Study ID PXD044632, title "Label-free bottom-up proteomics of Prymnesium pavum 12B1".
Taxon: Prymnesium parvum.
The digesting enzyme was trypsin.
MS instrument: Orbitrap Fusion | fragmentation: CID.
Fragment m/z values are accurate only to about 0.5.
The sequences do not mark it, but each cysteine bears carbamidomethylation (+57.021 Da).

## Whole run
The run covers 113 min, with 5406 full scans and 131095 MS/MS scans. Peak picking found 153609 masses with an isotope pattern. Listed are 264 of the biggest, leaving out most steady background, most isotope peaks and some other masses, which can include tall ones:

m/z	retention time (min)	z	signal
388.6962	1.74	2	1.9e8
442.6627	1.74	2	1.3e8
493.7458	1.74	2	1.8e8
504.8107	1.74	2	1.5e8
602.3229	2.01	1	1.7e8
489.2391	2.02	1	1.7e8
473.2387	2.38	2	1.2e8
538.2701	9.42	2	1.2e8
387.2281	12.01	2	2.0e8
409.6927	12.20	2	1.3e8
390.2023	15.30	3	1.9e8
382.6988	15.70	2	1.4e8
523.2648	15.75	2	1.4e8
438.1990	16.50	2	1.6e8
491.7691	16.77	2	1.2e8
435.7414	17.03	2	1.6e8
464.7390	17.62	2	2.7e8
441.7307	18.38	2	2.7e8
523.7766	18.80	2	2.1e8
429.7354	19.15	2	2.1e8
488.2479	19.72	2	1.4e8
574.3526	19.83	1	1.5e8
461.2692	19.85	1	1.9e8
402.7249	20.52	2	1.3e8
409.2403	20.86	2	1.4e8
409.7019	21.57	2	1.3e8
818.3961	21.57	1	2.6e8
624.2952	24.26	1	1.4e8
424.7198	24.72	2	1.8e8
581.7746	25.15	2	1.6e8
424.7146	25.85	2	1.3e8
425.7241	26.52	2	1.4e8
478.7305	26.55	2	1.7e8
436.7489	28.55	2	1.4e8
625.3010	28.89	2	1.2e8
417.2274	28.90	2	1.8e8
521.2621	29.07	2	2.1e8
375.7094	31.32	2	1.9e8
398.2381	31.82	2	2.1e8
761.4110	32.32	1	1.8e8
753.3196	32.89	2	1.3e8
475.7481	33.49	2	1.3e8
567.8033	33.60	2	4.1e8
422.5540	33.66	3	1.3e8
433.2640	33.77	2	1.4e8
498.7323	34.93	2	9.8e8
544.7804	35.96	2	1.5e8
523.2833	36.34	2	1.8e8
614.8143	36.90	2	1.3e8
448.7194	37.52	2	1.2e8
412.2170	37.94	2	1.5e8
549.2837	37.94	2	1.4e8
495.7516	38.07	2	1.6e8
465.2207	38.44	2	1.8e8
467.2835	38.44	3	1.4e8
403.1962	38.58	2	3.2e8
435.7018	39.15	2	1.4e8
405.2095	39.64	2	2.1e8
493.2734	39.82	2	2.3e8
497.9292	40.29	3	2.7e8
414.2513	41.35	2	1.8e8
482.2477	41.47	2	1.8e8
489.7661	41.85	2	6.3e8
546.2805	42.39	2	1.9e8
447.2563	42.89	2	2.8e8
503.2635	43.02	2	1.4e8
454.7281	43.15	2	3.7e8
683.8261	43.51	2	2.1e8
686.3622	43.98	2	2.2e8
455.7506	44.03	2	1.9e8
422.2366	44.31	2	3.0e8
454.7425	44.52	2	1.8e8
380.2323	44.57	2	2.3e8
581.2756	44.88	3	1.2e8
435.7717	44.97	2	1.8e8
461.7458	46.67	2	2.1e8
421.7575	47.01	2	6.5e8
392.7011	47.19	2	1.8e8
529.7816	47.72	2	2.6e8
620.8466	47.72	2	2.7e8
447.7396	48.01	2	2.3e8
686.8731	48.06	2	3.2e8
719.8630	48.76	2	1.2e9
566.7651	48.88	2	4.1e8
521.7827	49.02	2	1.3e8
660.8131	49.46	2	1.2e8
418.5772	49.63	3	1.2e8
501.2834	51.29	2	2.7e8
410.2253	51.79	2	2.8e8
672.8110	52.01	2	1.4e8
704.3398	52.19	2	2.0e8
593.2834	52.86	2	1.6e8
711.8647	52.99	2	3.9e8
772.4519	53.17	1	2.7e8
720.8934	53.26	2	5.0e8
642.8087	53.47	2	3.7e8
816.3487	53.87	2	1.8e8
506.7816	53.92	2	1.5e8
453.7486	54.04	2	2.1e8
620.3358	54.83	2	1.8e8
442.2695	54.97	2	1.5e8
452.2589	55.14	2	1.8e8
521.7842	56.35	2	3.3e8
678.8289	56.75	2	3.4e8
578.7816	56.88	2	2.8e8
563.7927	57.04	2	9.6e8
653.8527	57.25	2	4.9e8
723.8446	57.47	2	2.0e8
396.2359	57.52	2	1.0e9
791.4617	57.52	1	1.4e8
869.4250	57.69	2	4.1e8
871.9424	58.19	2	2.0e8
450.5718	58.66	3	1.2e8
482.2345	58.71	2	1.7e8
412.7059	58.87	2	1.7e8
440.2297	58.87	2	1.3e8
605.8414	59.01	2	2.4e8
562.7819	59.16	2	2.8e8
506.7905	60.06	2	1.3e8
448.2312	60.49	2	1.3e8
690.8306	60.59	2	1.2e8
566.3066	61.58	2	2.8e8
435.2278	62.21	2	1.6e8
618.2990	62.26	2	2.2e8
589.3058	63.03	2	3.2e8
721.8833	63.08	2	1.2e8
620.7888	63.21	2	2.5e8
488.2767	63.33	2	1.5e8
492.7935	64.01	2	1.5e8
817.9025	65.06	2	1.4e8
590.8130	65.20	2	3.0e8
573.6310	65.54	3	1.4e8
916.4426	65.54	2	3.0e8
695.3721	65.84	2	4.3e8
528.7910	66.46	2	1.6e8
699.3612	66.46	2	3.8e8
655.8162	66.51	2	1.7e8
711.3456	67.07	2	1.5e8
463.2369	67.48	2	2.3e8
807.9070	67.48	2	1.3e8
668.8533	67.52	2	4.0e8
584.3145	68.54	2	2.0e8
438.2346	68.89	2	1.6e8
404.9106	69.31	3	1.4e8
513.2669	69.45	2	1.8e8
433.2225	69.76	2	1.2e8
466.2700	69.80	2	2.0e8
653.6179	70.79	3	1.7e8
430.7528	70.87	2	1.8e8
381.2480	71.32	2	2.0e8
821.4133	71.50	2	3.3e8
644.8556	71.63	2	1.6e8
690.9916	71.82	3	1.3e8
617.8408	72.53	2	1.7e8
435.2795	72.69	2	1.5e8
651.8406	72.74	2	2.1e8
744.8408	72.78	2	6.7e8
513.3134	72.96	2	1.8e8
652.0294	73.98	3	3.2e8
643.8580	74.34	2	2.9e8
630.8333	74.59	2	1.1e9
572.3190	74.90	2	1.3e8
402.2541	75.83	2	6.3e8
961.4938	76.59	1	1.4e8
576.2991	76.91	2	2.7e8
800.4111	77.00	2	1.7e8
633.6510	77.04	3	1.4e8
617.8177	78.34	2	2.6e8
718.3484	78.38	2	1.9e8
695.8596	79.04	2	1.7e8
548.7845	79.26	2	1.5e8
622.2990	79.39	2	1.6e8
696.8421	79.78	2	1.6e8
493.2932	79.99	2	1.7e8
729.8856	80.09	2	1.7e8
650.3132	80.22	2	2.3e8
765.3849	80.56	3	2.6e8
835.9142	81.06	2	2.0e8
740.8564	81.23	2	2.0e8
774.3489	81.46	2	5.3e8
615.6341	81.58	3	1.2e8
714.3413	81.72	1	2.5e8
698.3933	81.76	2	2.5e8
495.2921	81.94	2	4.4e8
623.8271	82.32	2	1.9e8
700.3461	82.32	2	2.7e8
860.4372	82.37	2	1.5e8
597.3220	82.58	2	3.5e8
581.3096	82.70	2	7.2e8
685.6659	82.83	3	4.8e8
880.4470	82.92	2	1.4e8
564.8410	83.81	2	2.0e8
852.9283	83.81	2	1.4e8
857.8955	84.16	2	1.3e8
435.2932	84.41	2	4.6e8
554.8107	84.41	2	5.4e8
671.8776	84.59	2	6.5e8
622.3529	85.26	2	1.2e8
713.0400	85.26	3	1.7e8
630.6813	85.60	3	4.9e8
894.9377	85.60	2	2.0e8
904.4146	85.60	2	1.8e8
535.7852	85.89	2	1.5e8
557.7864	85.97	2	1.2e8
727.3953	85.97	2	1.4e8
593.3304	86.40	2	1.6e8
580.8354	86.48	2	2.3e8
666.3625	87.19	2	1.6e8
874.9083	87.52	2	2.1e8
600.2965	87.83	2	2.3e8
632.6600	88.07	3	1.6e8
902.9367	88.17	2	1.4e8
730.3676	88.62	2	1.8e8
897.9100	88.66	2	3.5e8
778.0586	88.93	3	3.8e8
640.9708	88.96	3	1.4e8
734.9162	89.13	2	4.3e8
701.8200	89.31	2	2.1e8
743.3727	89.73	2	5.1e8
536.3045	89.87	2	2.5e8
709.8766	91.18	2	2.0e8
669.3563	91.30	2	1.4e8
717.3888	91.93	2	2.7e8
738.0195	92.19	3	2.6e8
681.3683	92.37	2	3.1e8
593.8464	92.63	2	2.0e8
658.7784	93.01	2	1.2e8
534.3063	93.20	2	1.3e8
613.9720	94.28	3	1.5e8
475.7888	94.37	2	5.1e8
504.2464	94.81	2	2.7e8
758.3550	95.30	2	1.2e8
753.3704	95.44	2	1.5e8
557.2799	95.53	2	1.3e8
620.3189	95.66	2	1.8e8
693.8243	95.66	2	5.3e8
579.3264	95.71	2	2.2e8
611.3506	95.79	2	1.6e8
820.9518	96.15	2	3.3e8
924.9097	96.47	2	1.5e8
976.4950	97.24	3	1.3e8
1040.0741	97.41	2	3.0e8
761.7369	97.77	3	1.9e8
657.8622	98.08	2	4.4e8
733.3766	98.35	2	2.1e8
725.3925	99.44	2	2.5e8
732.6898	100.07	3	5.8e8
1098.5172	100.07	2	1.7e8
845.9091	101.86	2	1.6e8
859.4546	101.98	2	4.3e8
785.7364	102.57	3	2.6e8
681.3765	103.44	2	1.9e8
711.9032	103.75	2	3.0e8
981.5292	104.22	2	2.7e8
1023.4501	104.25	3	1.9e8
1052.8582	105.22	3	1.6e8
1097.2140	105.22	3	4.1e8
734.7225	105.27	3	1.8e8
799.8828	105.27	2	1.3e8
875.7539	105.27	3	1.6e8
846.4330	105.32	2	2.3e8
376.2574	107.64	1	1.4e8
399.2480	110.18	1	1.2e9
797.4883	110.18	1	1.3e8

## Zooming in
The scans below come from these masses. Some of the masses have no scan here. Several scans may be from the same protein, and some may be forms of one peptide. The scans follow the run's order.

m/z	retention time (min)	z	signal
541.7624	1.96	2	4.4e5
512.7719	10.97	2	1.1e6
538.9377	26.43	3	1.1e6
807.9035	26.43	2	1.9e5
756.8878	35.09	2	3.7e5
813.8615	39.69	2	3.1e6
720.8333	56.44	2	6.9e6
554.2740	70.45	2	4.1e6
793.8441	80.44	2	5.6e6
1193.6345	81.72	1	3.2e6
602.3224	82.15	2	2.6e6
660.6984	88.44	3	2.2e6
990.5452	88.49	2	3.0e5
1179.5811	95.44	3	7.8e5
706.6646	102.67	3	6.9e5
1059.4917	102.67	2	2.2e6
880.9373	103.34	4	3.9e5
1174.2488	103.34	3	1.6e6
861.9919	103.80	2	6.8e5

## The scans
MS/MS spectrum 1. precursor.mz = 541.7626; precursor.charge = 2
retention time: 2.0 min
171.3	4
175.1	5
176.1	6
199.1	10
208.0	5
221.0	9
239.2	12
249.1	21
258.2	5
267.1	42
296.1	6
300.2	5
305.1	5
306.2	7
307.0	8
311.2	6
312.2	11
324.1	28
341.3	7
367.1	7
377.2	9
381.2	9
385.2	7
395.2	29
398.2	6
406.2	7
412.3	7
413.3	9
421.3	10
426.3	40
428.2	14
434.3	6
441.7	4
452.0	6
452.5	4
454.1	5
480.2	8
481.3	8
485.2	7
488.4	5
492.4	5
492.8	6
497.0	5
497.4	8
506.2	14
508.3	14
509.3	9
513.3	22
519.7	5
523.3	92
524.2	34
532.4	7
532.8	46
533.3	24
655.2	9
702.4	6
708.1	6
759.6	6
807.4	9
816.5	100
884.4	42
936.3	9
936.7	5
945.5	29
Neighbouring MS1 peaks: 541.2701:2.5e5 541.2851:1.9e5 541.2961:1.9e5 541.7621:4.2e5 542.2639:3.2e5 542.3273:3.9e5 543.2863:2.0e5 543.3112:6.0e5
Assigned peaks: y7 (702.4), y8 +G (759.6), y9 +G (816.5), y10 +E (945.5), b2 +HE (267.1), b3 +G (324.1), b4 +G (381.2), b5 +A (452.0), b6 +A (523.3), b8 +AN (708.1), b9 +V (807.4), b10 +E (936.3), y2-H2O (258.2), b2-H2O (249.1), b3-H2O (306.2), b5-H2O (434.3), a2 (239.2), a3 (296.1), prec-H2O++ (532.8), b6 M+1 (524.2)
Best candidate: HEGGAAANVEK (0.99)
From: Uncharacterized protein (AB1Y20_019477, A0AB34JU93)

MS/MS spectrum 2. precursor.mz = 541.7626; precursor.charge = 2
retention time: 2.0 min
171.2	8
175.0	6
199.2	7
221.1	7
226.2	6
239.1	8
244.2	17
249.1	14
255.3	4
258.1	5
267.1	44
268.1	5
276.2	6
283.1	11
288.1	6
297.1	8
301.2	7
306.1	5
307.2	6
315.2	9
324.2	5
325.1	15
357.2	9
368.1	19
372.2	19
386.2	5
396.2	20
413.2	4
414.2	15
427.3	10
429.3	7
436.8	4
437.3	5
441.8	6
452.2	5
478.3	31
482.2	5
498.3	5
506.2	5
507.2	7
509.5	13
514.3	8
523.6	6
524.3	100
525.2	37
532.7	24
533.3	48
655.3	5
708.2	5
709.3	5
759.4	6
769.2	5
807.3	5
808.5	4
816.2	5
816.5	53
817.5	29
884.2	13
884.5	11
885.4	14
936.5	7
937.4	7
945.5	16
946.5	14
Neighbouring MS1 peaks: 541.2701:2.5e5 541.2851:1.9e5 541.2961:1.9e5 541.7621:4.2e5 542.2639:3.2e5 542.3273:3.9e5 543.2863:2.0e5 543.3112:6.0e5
The same precursor as scan 1 and at about the same time. The peaks in common include that scan's b3, b5, b8, b9, b10, y8, y9 and y10.
Assigned peaks: y2 +EK (276.2), y8 (759.4), y9 +G (816.5), y10 +E (945.5), b2 +HE (267.1), b3 +G (324.2), b5 +GA (452.2), b8 +AAN (708.2), b9 +V (807.3), b10 +E (936.5), y2-H2O (258.1), y3-H2O (357.2), b2-H2O (249.1), b3-H2O (306.1), a2 (239.1), prec-H2O++ (532.7), y9 M+1 (817.5)
Best candidate: HEGGAAANVEK (0.99)
From: Uncharacterized protein (AB1Y20_019477, A0AB34JU93)

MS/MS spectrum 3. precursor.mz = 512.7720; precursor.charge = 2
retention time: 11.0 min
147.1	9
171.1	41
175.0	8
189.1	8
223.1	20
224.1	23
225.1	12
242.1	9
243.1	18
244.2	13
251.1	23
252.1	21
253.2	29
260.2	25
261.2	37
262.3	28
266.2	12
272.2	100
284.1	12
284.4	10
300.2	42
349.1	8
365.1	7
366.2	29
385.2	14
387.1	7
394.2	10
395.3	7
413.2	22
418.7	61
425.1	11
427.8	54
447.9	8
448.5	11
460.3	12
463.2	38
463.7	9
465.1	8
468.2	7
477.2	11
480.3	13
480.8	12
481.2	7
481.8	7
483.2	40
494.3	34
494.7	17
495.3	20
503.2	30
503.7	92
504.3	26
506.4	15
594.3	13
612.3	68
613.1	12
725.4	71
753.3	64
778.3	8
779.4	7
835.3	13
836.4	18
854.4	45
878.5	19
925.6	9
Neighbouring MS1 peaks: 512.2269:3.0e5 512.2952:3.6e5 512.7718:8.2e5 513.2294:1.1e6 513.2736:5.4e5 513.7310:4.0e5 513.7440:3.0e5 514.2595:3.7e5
Assigned peaks: y1 +K (147.1), y2 +H (284.1), y4 +AQ (483.2), y4++ (242.1), y5 +E (612.3), y6 +I (725.4), y7 +E (854.4), y7++ (427.8), y8 +A (925.6), y8++ (463.2), b2 +VA (171.1), b3 +E (300.2), b4 +I (413.2), b8 (878.5), y2-H2O (266.2), y3-H2O (394.2), y5-H2O (594.3), a3 (272.2), prec-H2O++ (503.7)
Best candidate: VAEIEAQHK (0.99)
From: Ribosomal protein/NADH dehydrogenase domain-containing protein (AB1Y20_003780, A0AB34J5N8)

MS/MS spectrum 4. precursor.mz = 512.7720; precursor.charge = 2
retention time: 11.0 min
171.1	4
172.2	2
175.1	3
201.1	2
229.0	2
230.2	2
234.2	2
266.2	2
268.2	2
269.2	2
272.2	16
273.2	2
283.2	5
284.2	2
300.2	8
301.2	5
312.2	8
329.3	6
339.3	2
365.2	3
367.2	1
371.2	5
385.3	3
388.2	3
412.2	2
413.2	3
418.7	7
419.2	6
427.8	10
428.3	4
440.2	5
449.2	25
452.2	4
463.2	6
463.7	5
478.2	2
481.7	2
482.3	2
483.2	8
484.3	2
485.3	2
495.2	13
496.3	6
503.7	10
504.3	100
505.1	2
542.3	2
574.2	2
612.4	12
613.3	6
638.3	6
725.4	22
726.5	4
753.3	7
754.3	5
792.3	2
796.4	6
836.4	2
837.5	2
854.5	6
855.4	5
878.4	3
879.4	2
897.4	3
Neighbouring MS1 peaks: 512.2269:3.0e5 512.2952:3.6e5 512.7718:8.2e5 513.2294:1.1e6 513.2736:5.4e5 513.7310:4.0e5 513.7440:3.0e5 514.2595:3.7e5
The same precursor as scan 3 and at about the same time. Shared peaks include scan 3's b4, b8, y4, y5, y6, y7, y7++ and y8++.
Assigned peaks: y3 +QHK (412.2), y4 +A (483.2), y5 +E (612.4), y6 +I (725.4), y7 +E (854.5), y7++ (427.8), y8++ +A (463.2), b2 +VA (171.1), b3 +E (300.2), b4 +I (413.2), b5 +E (542.3), b6 +A (613.3), b8 +QH (878.4), y7-H2O (836.4), a3 (272.2), a4 (385.3), prec-H2O++ (503.7), y4 M+1 (484.3), y6 M+1 (726.5)
Best candidate: VAEIEAQHK (0.99)
From: Ribosomal protein/NADH dehydrogenase domain-containing protein (AB1Y20_003780, A0AB34J5N8)

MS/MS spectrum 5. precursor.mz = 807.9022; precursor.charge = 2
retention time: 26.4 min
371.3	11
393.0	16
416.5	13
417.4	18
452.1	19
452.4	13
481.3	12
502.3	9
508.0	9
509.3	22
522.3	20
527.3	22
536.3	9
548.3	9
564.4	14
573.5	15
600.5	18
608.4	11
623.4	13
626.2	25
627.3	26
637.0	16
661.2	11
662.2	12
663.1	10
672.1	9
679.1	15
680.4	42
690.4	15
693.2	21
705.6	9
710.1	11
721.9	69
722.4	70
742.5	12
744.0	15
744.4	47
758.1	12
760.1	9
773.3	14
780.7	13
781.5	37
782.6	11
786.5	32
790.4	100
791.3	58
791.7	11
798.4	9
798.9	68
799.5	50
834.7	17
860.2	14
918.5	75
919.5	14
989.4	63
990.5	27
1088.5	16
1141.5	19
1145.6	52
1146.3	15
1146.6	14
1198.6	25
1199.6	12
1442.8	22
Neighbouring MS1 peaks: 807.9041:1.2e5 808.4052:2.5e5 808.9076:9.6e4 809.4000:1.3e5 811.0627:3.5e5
Assigned peaks: y6 (680.4), y7 +T (781.5), y8 +H (918.5), y9 +A (989.4), y10 +V (1088.5), y11 +G (1145.6), y11++ (573.5), y14 +PTV (1442.8), y14++ (721.9), b4 (371.3), b6 +VG (527.3), b7 +V (626.2), b9 +AH (834.7), b5-H2O (452.4), b6-H2O (509.3), b7-H2O (608.4), prec-H2O++ (798.9), y7 M+1 (782.6), y8 M+1 (919.5), y9 M+1 (990.5)
Best candidate: ATPTVGVAHTSTSTER (0.99)
From: RRM domain-containing protein (AB1Y20_012719, A0AB34ILL4)

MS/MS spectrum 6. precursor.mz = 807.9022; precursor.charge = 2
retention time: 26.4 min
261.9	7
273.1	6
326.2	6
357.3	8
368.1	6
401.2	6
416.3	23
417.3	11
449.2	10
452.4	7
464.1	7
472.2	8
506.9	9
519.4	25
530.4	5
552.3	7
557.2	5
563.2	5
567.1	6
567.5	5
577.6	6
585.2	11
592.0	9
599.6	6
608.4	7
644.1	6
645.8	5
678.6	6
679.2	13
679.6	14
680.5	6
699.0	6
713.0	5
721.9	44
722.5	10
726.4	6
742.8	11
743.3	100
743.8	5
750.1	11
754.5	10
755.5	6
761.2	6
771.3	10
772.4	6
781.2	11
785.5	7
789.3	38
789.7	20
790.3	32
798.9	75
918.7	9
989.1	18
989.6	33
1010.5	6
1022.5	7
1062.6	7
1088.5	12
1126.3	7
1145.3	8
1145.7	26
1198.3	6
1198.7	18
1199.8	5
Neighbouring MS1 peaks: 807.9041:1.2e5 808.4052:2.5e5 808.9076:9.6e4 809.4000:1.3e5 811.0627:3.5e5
Same precursor as scan 5 and at about the same time. The peaks in common include scan 5's y7, y9, y10, y11 and y14++.
Assigned peaks: y7 (781.2), y9 +AH (989.6), y10 +V (1088.5), y11 +G (1145.7), y14++ +PTV (721.9), b11 (1022.5), b7-H2O (608.4), b8-H2O (679.2), prec-H2O++ (798.9)
Best candidate: ATPTVGVAHTSTSTER (0.99)
From: RRM domain-containing protein (AB1Y20_012719, A0AB34ILL4)

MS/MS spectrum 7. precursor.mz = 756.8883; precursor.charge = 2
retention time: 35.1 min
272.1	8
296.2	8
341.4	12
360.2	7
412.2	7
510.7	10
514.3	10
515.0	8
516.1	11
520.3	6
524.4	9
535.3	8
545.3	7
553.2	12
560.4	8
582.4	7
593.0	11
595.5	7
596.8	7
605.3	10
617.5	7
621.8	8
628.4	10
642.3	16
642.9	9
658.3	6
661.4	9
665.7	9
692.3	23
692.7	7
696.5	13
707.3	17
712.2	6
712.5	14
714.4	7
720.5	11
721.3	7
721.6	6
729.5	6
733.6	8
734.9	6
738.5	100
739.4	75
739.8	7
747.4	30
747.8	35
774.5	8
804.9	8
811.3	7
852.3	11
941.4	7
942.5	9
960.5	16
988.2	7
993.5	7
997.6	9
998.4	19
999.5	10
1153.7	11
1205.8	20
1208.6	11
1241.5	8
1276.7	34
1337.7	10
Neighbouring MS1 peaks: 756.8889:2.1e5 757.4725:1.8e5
Assigned peaks: y3 +GQR (360.2), y5 +AE (560.4), y6 +T (661.4), y7 +L (774.5), y9 +SV (960.5), y12 +SSA (1205.8), y13 +A (1276.7), b6 (553.2), b12 (1153.7), y9-H2O (942.5), b6-H2O (535.3), b8-H2O (721.3), prec-H2O++ (747.8)
Best candidate: VHASSASVLTAEGQR (0.99)
From: RRM domain-containing protein (AB1Y20_012719, A0AB34ILL4)

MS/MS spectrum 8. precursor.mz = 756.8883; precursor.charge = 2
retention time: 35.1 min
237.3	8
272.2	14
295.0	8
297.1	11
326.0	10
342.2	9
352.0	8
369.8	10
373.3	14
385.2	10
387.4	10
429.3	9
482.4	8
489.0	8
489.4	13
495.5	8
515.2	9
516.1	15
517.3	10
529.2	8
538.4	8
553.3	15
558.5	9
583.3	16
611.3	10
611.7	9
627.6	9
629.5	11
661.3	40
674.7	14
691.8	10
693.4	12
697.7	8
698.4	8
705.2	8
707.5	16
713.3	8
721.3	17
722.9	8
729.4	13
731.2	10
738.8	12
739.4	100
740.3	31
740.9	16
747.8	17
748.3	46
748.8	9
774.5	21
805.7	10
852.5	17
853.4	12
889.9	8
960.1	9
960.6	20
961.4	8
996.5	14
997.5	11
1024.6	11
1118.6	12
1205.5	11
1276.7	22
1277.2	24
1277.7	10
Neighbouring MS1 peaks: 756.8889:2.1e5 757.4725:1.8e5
The same precursor as scan 7 and at about the same time. The peaks in common include that scan's b6, y6, y7, y9 and y13.
Assigned peaks: y4 (489.4), y6 +TA (661.3), y7 +L (774.5), y9 +SV (960.6), y11 +SA (1118.6), y13 +AS (1276.7), y14++ +H (707.5), b2 +VH (237.3), b6 (553.3), b8 +SV (739.4), b9 +L (852.5), b11 +TA (1024.6), y3-H2O (342.2), y14-H2O++ (698.4), prec-H2O++ (748.3), b8 M+1 (740.3), y9 M+1 (961.4)
Best candidate: VHASSASVLTAEGQR (0.99)
From: RRM domain-containing protein (AB1Y20_012719, A0AB34ILL4)

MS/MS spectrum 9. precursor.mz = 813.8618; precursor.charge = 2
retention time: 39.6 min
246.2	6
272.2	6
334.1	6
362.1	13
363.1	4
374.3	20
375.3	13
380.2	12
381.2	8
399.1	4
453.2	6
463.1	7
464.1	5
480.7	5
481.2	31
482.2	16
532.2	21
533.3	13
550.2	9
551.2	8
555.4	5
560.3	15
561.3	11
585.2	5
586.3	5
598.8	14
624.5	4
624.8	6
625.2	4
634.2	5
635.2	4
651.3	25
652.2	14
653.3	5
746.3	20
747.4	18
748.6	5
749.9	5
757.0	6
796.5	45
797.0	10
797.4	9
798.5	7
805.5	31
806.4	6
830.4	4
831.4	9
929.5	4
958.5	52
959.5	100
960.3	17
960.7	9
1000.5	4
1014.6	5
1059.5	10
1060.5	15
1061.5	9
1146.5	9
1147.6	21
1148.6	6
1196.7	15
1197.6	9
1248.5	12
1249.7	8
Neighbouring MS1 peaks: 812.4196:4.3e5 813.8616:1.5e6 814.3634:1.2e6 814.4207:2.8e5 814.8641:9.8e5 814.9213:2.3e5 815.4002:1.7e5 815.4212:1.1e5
Assigned peaks: y3 +ARK (374.3), y5 +AD (560.3), y7 +AD (746.3), y9 +PD (958.5), y10 +T (1059.5), y11 +S (1146.5), y12++ +T (624.5), b3 +[+42.0106]-SSY (380.2), b4 +T (481.2), b3-H2O (362.1), b4-H2O (463.1), b5-H2O (550.2), b6-H2O (651.3), a4 (453.2), b6-H2O M+1 (652.2)
Best candidate: [+42.0106]-SSYTSTPDADADARK (0.99)
From: Uncharacterized protein (AB1Y20_022619, A0AB34JK58)

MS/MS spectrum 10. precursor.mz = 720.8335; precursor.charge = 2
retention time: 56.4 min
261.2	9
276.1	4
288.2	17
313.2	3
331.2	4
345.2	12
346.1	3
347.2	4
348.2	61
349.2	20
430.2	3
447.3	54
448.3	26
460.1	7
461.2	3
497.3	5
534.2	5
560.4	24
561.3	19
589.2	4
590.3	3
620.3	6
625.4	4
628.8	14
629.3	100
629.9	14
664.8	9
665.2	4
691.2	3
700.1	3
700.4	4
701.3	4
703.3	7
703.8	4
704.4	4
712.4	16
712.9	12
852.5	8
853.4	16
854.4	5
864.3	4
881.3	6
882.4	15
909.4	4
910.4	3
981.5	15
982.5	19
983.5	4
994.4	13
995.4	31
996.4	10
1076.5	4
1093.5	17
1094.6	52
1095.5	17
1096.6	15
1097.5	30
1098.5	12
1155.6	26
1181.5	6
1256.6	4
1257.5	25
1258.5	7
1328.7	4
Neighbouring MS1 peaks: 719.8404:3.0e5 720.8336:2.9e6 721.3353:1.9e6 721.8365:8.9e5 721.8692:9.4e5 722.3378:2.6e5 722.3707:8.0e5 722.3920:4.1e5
Assigned peaks: y2 +NK (261.2), y3 +S (348.2), y4 +V (447.3), y5 +I (560.4), y7 +EY (852.5), y8 +E (981.5), y9 +D (1096.6), y10 +C (1256.6), y10++ (628.8), b3 +LAC (345.2), b4 +D (460.1), b5 +E (589.2), b7 +EY (881.3), b8 +I (994.4), b9 +V (1093.5), y3-NH3 (331.2), y4-NH3 (430.2), b6-H2O (700.4), b7-NH3 (864.3), b9-NH3 (1076.5)
Best candidate: LACDEEYIVSNK (0.99)
From: Distal membrane arm assembly complex 2-like protein (AB1Y20_015969, A0AB34K2G3)

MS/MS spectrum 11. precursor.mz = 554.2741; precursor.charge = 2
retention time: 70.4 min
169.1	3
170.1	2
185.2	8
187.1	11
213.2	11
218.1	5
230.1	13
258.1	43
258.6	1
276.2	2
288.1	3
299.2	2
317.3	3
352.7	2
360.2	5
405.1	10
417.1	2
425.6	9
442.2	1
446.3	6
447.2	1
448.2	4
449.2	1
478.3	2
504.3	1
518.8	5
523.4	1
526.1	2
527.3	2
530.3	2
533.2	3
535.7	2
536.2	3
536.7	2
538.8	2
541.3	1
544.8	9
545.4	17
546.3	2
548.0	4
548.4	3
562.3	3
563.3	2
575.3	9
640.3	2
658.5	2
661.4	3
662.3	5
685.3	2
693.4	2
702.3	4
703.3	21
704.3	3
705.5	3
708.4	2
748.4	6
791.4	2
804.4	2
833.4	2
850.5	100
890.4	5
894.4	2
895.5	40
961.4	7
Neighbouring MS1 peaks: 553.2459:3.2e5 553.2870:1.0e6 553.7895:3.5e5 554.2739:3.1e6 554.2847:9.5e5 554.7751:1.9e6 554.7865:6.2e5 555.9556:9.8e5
Assigned peaks: y2 +AK (218.1), y3 +V (317.3), y4 +E (446.3), y5 +E (575.3), y5++ (288.1), y6 +Q (703.3), y7 +F (850.5), y7++ (425.6), y8++ +W (518.8), b2 +AW (258.1), b3 +F (405.1), b4 +Q (533.2), b5 +E (662.3), b7 +EV (890.4), b8 +A (961.4), y7-NH3 (833.4), a2 (230.1), prec-H2O++ (545.4), y4 M+1 (447.2), y6 M+1 (704.3)
Best candidate: AWFQEEVAK (0.99)
From: Distal membrane arm assembly complex 2-like protein (AB1Y20_015969, A0AB34K2G3)

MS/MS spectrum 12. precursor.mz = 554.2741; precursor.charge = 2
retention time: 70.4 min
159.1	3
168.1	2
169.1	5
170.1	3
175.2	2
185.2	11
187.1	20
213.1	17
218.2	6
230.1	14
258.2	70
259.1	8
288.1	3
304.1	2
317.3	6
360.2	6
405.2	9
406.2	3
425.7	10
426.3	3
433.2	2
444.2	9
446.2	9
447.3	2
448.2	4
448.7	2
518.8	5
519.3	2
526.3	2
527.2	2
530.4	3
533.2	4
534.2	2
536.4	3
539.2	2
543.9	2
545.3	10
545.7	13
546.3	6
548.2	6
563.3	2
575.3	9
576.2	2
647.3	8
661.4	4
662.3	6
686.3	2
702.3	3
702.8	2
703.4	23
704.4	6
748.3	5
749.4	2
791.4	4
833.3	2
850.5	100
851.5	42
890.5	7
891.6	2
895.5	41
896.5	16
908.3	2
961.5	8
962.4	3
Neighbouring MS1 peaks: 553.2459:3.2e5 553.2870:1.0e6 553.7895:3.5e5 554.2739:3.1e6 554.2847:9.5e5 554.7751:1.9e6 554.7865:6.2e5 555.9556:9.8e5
Same precursor as scan 11 and at about the same time. Shared peaks include that scan's y2, y3, y4, y5, y6, y7, y7++ and y8++.
Assigned peaks: y2 +AK (218.2), y3 +V (317.3), y4 +E (446.2), y5 +E (575.3), y6 +Q (703.4), y7 +F (850.5), y7++ (425.7), y8++ +W (518.8), b2 +AW (258.2), b3 +F (405.2), b4 +Q (533.2), b5 +E (662.3), b6 +E (791.4), b7 +V (890.5), b8 +A (961.5), y6-NH3 (686.3), a2 (230.1), prec-H2O++ (545.3), imm W (159.1), y4 M+1 (447.3), b4 M+1 (534.2), y5 M+1 (576.2), y6 M+1 (704.4), y7 M+1 (851.5), b7 M+1 (891.6), b8 M+1 (962.4)
Best candidate: AWFQEEVAK (0.99)
From: Distal membrane arm assembly complex 2-like protein (AB1Y20_015969, A0AB34K2G3)

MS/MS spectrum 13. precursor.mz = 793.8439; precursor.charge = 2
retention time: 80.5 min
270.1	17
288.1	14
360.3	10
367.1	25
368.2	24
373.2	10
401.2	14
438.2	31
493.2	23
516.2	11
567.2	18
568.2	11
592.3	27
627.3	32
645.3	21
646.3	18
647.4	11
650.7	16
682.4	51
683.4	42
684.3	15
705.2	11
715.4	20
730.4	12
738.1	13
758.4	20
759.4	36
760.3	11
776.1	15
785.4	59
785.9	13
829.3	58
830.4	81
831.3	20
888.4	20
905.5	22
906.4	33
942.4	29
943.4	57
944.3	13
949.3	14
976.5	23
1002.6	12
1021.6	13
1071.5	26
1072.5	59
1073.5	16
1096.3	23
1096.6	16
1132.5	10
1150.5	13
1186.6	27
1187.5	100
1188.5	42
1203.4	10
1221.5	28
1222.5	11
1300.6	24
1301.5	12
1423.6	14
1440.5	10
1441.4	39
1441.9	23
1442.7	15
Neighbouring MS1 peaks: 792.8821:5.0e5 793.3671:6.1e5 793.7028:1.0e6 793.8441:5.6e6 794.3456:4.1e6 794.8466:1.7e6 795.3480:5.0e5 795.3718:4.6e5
Assigned peaks: none made
Best candidate: unassigned

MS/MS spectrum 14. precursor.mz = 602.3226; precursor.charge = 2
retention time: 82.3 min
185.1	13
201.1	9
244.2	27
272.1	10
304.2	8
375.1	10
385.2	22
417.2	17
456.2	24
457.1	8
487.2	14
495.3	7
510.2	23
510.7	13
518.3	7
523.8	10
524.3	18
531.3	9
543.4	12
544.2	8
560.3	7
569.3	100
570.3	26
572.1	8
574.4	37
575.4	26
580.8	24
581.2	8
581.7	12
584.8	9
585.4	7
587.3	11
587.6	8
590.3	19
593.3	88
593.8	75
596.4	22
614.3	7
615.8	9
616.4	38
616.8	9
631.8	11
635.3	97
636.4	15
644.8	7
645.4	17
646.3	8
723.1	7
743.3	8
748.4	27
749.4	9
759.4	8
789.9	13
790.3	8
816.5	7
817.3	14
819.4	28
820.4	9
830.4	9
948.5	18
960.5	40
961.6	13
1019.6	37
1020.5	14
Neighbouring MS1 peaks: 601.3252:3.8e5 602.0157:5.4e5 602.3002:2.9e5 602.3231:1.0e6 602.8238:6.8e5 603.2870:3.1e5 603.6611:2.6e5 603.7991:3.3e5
Assigned peaks: y2 +PK (244.2), y3 +M (375.1), y5 +PY (635.3), y6 +L (748.4), y7 +A (819.4), y8 +E (948.5), y9 +A (1019.6), b2 +AI (185.1), b4 +AE (385.2), b5 +A (456.2), b6 +L (569.3), b9 +PYM (960.5), prec-H2O++ (593.3), b5 M+1 (457.1), b6 M+1 (570.3), y5 M+1 (636.4), y6 M+1 (749.4), y7 M+1 (820.4), b9 M+1 (961.6), y9 M+1 (1020.5)
Best candidate: AIAEALPYMPK (0.99)
From: Distal membrane arm assembly complex 2-like protein (AB1Y20_015969, A0AB34K2G3)

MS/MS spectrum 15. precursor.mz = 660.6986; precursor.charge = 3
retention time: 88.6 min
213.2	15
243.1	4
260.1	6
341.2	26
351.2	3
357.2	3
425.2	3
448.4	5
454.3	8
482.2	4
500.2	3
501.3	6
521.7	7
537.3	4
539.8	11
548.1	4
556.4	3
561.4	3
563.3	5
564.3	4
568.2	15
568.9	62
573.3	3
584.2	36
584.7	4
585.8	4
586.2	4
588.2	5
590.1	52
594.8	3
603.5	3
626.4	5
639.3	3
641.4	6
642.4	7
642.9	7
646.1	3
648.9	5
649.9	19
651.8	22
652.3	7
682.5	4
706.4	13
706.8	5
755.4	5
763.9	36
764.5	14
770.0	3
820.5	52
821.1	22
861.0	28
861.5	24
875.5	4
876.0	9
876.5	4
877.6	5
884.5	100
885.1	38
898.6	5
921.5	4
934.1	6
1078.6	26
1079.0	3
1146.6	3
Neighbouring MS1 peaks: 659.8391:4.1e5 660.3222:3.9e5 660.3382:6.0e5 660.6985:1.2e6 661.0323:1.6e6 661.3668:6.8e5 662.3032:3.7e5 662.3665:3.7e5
Assigned peaks: y5 (501.3), y10++ (585.8), y11++ +Q (649.9), y12++ +L (706.4), y13++ +D (763.9), y14++ +I (820.5), y15++ +Q (884.5), y15+++ (590.1), y16++ +V (934.1), b2 +LV (213.2), b3 +Q (341.2), b4 +I (454.3), b6 +DL (682.5)
Best candidate: LVQIDLQQWQVKPEGAK (0.99)
From: Distal membrane arm assembly complex 2-like protein (AB1Y20_015969, A0AB34K2G3)

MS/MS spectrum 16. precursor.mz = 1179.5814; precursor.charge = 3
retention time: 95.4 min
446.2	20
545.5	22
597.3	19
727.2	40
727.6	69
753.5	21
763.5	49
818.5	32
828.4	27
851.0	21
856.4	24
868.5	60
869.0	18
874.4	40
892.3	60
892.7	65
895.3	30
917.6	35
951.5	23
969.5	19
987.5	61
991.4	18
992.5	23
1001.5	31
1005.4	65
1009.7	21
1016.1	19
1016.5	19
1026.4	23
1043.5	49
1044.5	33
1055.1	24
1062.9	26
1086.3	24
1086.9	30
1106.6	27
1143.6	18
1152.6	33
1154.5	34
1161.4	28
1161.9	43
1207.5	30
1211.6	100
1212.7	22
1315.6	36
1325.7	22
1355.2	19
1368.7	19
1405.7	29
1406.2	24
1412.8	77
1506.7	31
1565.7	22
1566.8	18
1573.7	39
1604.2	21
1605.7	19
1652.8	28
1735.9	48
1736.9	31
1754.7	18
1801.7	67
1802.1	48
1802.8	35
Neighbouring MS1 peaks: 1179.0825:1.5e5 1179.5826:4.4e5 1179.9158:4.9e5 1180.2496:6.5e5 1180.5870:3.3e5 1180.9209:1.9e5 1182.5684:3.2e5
Assigned peaks: y4 (446.2), y7 +PAL (727.6), y8 +T (828.4), y10 +SQ (1043.5), y12 +PA (1211.6), y13 +N (1325.7), y14 +S (1412.8), y15++ +L (763.5), y17 +PI (1735.9), y17++ (868.5), y32++ (1573.7), b10 (991.4), b18 (1801.7), b21++ +PIL (1062.9), b22++ +S (1106.6), b27++ (1355.2), b28++ +T (1405.7), b32++ (1604.2), y27+++ or b18-H2O++ (892.3), y10 M+1 (1044.5), y12 M+1 (1212.7), y17 M+1 (1736.9)
Best candidate: NYNPVSTSAGM[+15.9949]GHLEAGVPILSNPASQTPALDVGR (0.90)
From: Uncharacterized protein (AB1Y20_022619, A0AB34JK58)

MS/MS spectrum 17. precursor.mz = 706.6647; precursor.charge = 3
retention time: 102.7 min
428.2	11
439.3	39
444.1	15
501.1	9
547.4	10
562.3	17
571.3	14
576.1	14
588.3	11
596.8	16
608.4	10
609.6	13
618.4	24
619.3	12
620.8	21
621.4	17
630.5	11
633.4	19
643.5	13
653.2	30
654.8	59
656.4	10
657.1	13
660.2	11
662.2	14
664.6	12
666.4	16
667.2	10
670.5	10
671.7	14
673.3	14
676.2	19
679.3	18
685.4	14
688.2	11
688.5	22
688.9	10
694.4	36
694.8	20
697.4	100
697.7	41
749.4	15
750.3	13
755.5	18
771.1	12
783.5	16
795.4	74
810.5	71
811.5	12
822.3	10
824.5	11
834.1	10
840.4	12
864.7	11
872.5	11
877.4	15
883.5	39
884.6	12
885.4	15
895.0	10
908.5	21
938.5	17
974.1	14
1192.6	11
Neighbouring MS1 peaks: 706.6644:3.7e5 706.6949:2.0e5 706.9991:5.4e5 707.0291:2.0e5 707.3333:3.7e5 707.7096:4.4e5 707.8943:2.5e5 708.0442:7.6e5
Assigned peaks: y3 +YEK (439.3), y5 +QV (666.4), y6 +E (795.4), y7 +I (908.5), y11++ (654.8), b7 (810.5), b15++ (840.4), b11-H2O (1192.6), b7 M+1 (811.5)
Best candidate: IGFYDDVPDSTIEQVYEK (0.90)
From: Distal membrane arm assembly complex 2-like protein (AB1Y20_015969, A0AB34K2G3)

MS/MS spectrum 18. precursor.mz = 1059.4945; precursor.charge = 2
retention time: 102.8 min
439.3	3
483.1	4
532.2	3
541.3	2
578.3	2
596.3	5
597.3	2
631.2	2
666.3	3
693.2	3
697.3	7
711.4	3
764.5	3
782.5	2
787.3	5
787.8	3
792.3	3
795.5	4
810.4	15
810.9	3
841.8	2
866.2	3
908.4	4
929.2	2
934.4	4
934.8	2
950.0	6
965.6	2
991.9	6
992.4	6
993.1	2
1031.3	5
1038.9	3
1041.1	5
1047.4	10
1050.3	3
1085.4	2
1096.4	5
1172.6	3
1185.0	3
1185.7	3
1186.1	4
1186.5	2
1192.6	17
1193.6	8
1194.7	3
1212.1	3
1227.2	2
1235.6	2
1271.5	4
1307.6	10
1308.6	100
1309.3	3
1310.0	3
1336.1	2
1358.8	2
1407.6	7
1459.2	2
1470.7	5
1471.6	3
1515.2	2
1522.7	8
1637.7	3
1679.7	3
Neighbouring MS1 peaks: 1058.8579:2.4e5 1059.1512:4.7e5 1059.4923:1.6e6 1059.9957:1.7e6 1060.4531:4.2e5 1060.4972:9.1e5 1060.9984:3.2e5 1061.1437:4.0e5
Same neutral mass as scan 17, in a different charge state and at about the same time. Shared peaks include scan 17's b7, y3, y5, y6 and y7.
Assigned peaks: y3 +YEK (439.3), y5 +QV (666.3), y6 +E (795.5), y7 +I (908.4), y11 (1308.6), y12 +V (1407.6), y13 +D (1522.7), y14 +D (1637.7), b5 (596.3), b6 +D (711.4), b7 +V (810.4), b15 (1679.7), b5-H2O (578.3), b7-H2O (792.3), b11-H2O (1192.6), a7 (782.5), b5 M+1 (597.3)
Best candidate: IGFYDDVPDSTIEQVYEK (0.99)
From: Distal membrane arm assembly complex 2-like protein (AB1Y20_015969, A0AB34K2G3)

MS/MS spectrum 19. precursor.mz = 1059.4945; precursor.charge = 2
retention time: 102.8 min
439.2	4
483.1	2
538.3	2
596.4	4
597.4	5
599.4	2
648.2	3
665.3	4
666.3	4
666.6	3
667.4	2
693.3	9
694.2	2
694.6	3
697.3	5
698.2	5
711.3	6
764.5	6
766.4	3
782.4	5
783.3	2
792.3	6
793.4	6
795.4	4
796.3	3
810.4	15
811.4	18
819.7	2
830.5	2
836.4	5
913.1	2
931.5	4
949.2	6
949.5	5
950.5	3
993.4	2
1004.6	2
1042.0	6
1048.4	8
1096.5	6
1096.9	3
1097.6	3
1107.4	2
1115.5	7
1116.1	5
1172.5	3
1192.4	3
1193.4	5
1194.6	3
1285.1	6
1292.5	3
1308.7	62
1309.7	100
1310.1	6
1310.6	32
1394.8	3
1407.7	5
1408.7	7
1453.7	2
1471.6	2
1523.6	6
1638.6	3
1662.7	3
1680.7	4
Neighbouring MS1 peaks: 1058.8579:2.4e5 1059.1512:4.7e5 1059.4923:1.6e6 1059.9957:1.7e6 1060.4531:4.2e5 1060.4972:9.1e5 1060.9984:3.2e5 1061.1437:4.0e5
Same precursor as scan 18 and at about the same time. The peaks in common include that scan's b5, b6, b7, y3, y5, y6, y11 and y12.
Assigned peaks: y3 +YEK (439.2), y4 +V (538.3), y5 +Q (666.3), y6 +E (795.4), y9 +STI (1096.5), y11 +PD (1308.7), y12 +V (1407.7), b5 (596.4), b6 +D (711.3), b7 +V (810.4), y5-H2O (648.2), b6-H2O (693.3), b7-H2O (792.3), b9-H2O (1004.6), b11-H2O (1192.4), b15-NH3 (1662.7), a7 (782.4), b6-H2O M+1 (694.2)
Best candidate: IGFYDDVPDSTIEQVYEK (0.99)
From: Distal membrane arm assembly complex 2-like protein (AB1Y20_015969, A0AB34K2G3)

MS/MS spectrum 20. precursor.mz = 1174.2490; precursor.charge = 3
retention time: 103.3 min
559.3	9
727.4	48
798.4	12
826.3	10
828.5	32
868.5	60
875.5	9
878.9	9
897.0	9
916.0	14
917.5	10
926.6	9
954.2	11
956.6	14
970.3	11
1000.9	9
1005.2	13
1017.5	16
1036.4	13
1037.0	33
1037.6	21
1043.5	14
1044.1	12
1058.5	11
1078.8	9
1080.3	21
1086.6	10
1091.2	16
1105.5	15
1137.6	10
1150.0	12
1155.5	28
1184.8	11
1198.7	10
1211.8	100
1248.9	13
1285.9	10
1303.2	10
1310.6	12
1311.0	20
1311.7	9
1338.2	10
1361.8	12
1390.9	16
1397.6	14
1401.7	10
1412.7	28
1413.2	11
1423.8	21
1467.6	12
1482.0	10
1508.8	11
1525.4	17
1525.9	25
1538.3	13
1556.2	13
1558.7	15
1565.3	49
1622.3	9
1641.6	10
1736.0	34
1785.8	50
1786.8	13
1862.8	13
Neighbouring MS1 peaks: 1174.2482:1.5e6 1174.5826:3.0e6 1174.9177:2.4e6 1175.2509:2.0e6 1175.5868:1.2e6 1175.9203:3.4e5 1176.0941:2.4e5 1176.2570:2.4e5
Compared with scan 16, this peptide measures about 16.00 Da lighter. Recurring here: scan 16's y7, y8, y10, y12, y14, y17 and y17++. Shifted by that mass, divided by the ion's charge: scan 16's b18 to 1785.8, b28++ to 1397.6, y32++ to 1565.3.
Assigned peaks: y5 (559.3), y7 +PA (727.4), y8 +T (828.5), y9 +Q (956.6), y10 +S (1043.5), y12 +PA (1211.8), y14 +SN (1412.7), y15 +L (1525.9), y17 +PI (1736.0), y17++ (868.5), y28+++ (916.0), y29++ +T (1423.8), y30++ +S (1467.6), y32++ +PV (1565.3), y32+++ (1044.1), y33++ +N (1622.3), b15 (1558.7), b18 +AGV (1785.8), b23++ (1155.5), b28++ (1397.6), b30++ +PA (1482.0), b31++ +L (1538.3), y15-NH3 (1508.8), b11-NH3 (1105.5), b27-H2O++ (1338.2), a14 (1401.7), b18 M+1 (1786.8)
Best candidate: NYNPVSTSAGMGHLEAGVPILSNPASQTPALDVGR (0.90)
From: Uncharacterized protein (AB1Y20_022619, A0AB34JK58)

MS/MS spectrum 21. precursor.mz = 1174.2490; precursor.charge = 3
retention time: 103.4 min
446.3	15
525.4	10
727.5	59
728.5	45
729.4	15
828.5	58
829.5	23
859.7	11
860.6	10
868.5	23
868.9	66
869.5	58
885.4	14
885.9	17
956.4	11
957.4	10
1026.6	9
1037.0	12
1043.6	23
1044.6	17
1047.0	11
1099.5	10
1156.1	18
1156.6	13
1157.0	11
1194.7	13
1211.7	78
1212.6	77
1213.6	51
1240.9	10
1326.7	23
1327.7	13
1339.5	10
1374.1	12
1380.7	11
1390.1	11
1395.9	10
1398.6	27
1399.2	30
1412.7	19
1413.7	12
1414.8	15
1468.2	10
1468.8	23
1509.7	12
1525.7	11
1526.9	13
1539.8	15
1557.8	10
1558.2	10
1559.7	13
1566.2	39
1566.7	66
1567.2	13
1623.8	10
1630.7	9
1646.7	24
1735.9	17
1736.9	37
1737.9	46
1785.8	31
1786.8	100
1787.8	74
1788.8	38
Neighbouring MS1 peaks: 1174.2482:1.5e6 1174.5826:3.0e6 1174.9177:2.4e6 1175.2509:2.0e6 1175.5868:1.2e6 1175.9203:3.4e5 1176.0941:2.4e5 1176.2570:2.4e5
The same precursor as scan 20 and at about the same time. Shared peaks include scan 20's b18, y7, y8, y9, y10, y12, y17 and y17++.
Assigned peaks: y4 (446.3), y7 +PAL (727.5), y8 +T (828.5), y9 +Q (956.4), y10 +S (1043.6), y12 +PA (1211.7), y17 (1735.9), y17++ (868.9), b18 (1785.8), y10-NH3 (1026.6), y17-H2O++ (859.7), y29-H2O++ (1414.8), y21++ or b21-NH3++ (1047.0), y14 or b14-NH3 (1412.7), y8 M+1 (829.5), y10 M+1 (1044.6)
Best candidate: NYNPVSTSAGMGHLEAGVPILSNPASQTPALDVGR (0.90)
From: Uncharacterized protein (AB1Y20_022619, A0AB34JK58)

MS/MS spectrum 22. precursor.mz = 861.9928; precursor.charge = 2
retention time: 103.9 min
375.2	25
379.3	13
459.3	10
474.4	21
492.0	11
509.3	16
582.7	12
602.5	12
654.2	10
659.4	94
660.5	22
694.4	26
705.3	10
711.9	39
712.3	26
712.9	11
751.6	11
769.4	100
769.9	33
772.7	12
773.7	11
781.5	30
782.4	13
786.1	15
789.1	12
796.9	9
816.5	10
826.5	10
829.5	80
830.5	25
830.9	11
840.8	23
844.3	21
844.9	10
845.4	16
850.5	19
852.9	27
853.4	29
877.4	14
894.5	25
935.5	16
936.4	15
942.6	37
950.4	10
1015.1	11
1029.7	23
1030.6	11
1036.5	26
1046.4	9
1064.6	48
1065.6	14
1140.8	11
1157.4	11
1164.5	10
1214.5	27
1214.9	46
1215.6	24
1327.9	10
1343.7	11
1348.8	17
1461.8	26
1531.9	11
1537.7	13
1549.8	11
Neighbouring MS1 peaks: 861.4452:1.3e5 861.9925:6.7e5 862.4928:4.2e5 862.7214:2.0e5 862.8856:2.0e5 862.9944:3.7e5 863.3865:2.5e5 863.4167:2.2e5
Assigned peaks: y3 +LSR (375.2), y4 +V (474.4), y5 +Q (602.5), y6 +G (659.4), y8 +GL (829.5), y9 +L (942.6), y10 +S (1029.7), y12 +GQ (1214.9), y13 +I (1327.9), y15++ +PL (769.4), y16++ +N (826.5), b5 (509.3), b7 +GQ (694.4), b8 +S (781.5), b9 +L (894.5), b11 +GL (1064.6), b14 +GQV (1348.8), b15 +L (1461.8), b4-NH3 (379.3), b9-NH3 (877.4), b16-NH3 (1531.9), prec-H2O++ (852.9), y6 M+1 (660.5), b8 M+1 (782.4), y8 M+1 (830.5), y10 M+1 (1030.6), b11 M+1 (1065.6)
Best candidate: ANPLIGQSLGLGQVLSR (0.99)
From: RRM domain-containing protein (AB1Y20_012719, A0AB34ILL4)

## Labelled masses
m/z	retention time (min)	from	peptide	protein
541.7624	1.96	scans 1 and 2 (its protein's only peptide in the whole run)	HEGGAAANVEK	Uncharacterized protein (A0AB34JU93) (rests on one peptide)
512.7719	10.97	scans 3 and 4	VAEIEAQHK	Ribosomal protein/NADH dehydrogenase domain-containing protein (A0AB34J5N8)
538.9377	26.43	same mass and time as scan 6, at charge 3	ATPTVGVAHTSTSTER	RRM domain-containing protein (A0AB34ILL4)
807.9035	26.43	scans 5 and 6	ATPTVGVAHTSTSTER	RRM domain-containing protein (A0AB34ILL4)
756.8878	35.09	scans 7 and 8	VHASSASVLTAEGQR	RRM domain-containing protein (A0AB34ILL4)
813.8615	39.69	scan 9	[+42.0106]-SSYTSTPDADADARK	Uncharacterized protein (A0AB34JK58)
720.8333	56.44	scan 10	LACDEEYIVSNK	Distal membrane arm assembly complex 2-like protein (A0AB34K2G3)
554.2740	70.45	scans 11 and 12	AWFQEEVAK	Distal membrane arm assembly complex 2-like protein (A0AB34K2G3)
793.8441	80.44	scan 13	unknown	-
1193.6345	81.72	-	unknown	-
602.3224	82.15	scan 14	AIAEALPYMPK	Distal membrane arm assembly complex 2-like protein (A0AB34K2G3)
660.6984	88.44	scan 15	LVQIDLQQWQVKPEGAK	Distal membrane arm assembly complex 2-like protein (A0AB34K2G3)
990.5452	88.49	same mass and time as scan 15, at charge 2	LVQIDLQQWQVKPEGAK	Distal membrane arm assembly complex 2-like protein (A0AB34K2G3)
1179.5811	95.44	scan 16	NYNPVSTSAGM[+15.9949]GHLEAGVPILSNPASQTPALDVGR	Uncharacterized protein (A0AB34JK58)
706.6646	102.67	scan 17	IGFYDDVPDSTIEQVYEK	Distal membrane arm assembly complex 2-like protein (A0AB34K2G3)
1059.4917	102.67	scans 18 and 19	IGFYDDVPDSTIEQVYEK	Distal membrane arm assembly complex 2-like protein (A0AB34K2G3)
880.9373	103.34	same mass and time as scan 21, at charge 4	NYNPVSTSAGMGHLEAGVPILSNPASQTPALDVGR	Uncharacterized protein (A0AB34JK58)
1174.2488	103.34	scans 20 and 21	NYNPVSTSAGMGHLEAGVPILSNPASQTPALDVGR	Uncharacterized protein (A0AB34JK58)
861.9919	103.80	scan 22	ANPLIGQSLGLGQVLSR	RRM domain-containing protein (A0AB34ILL4)

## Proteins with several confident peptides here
- Scans 5, 6, 7, 8 and 22: 3 peptides of RRM domain-containing protein (AB1Y20_012719, A0AB34ILL4). These scans cover residues 457-472, 474-490 and 556-570 of its 770 residues.
- Scans 9, 16, 20 and 21: 2 peptides of Uncharacterized protein (AB1Y20_022619, A0AB34JK58). These scans cover residues 2-16 and 28-62 of its 252 residues.
- Scans 10, 11, 12, 14, 15, 17, 18 and 19: 5 peptides of Distal membrane arm assembly complex 2-like protein (AB1Y20_015969, A0AB34K2G3). These scans cover residues 25-54, 98-125 and 212-220 of its 255 residues.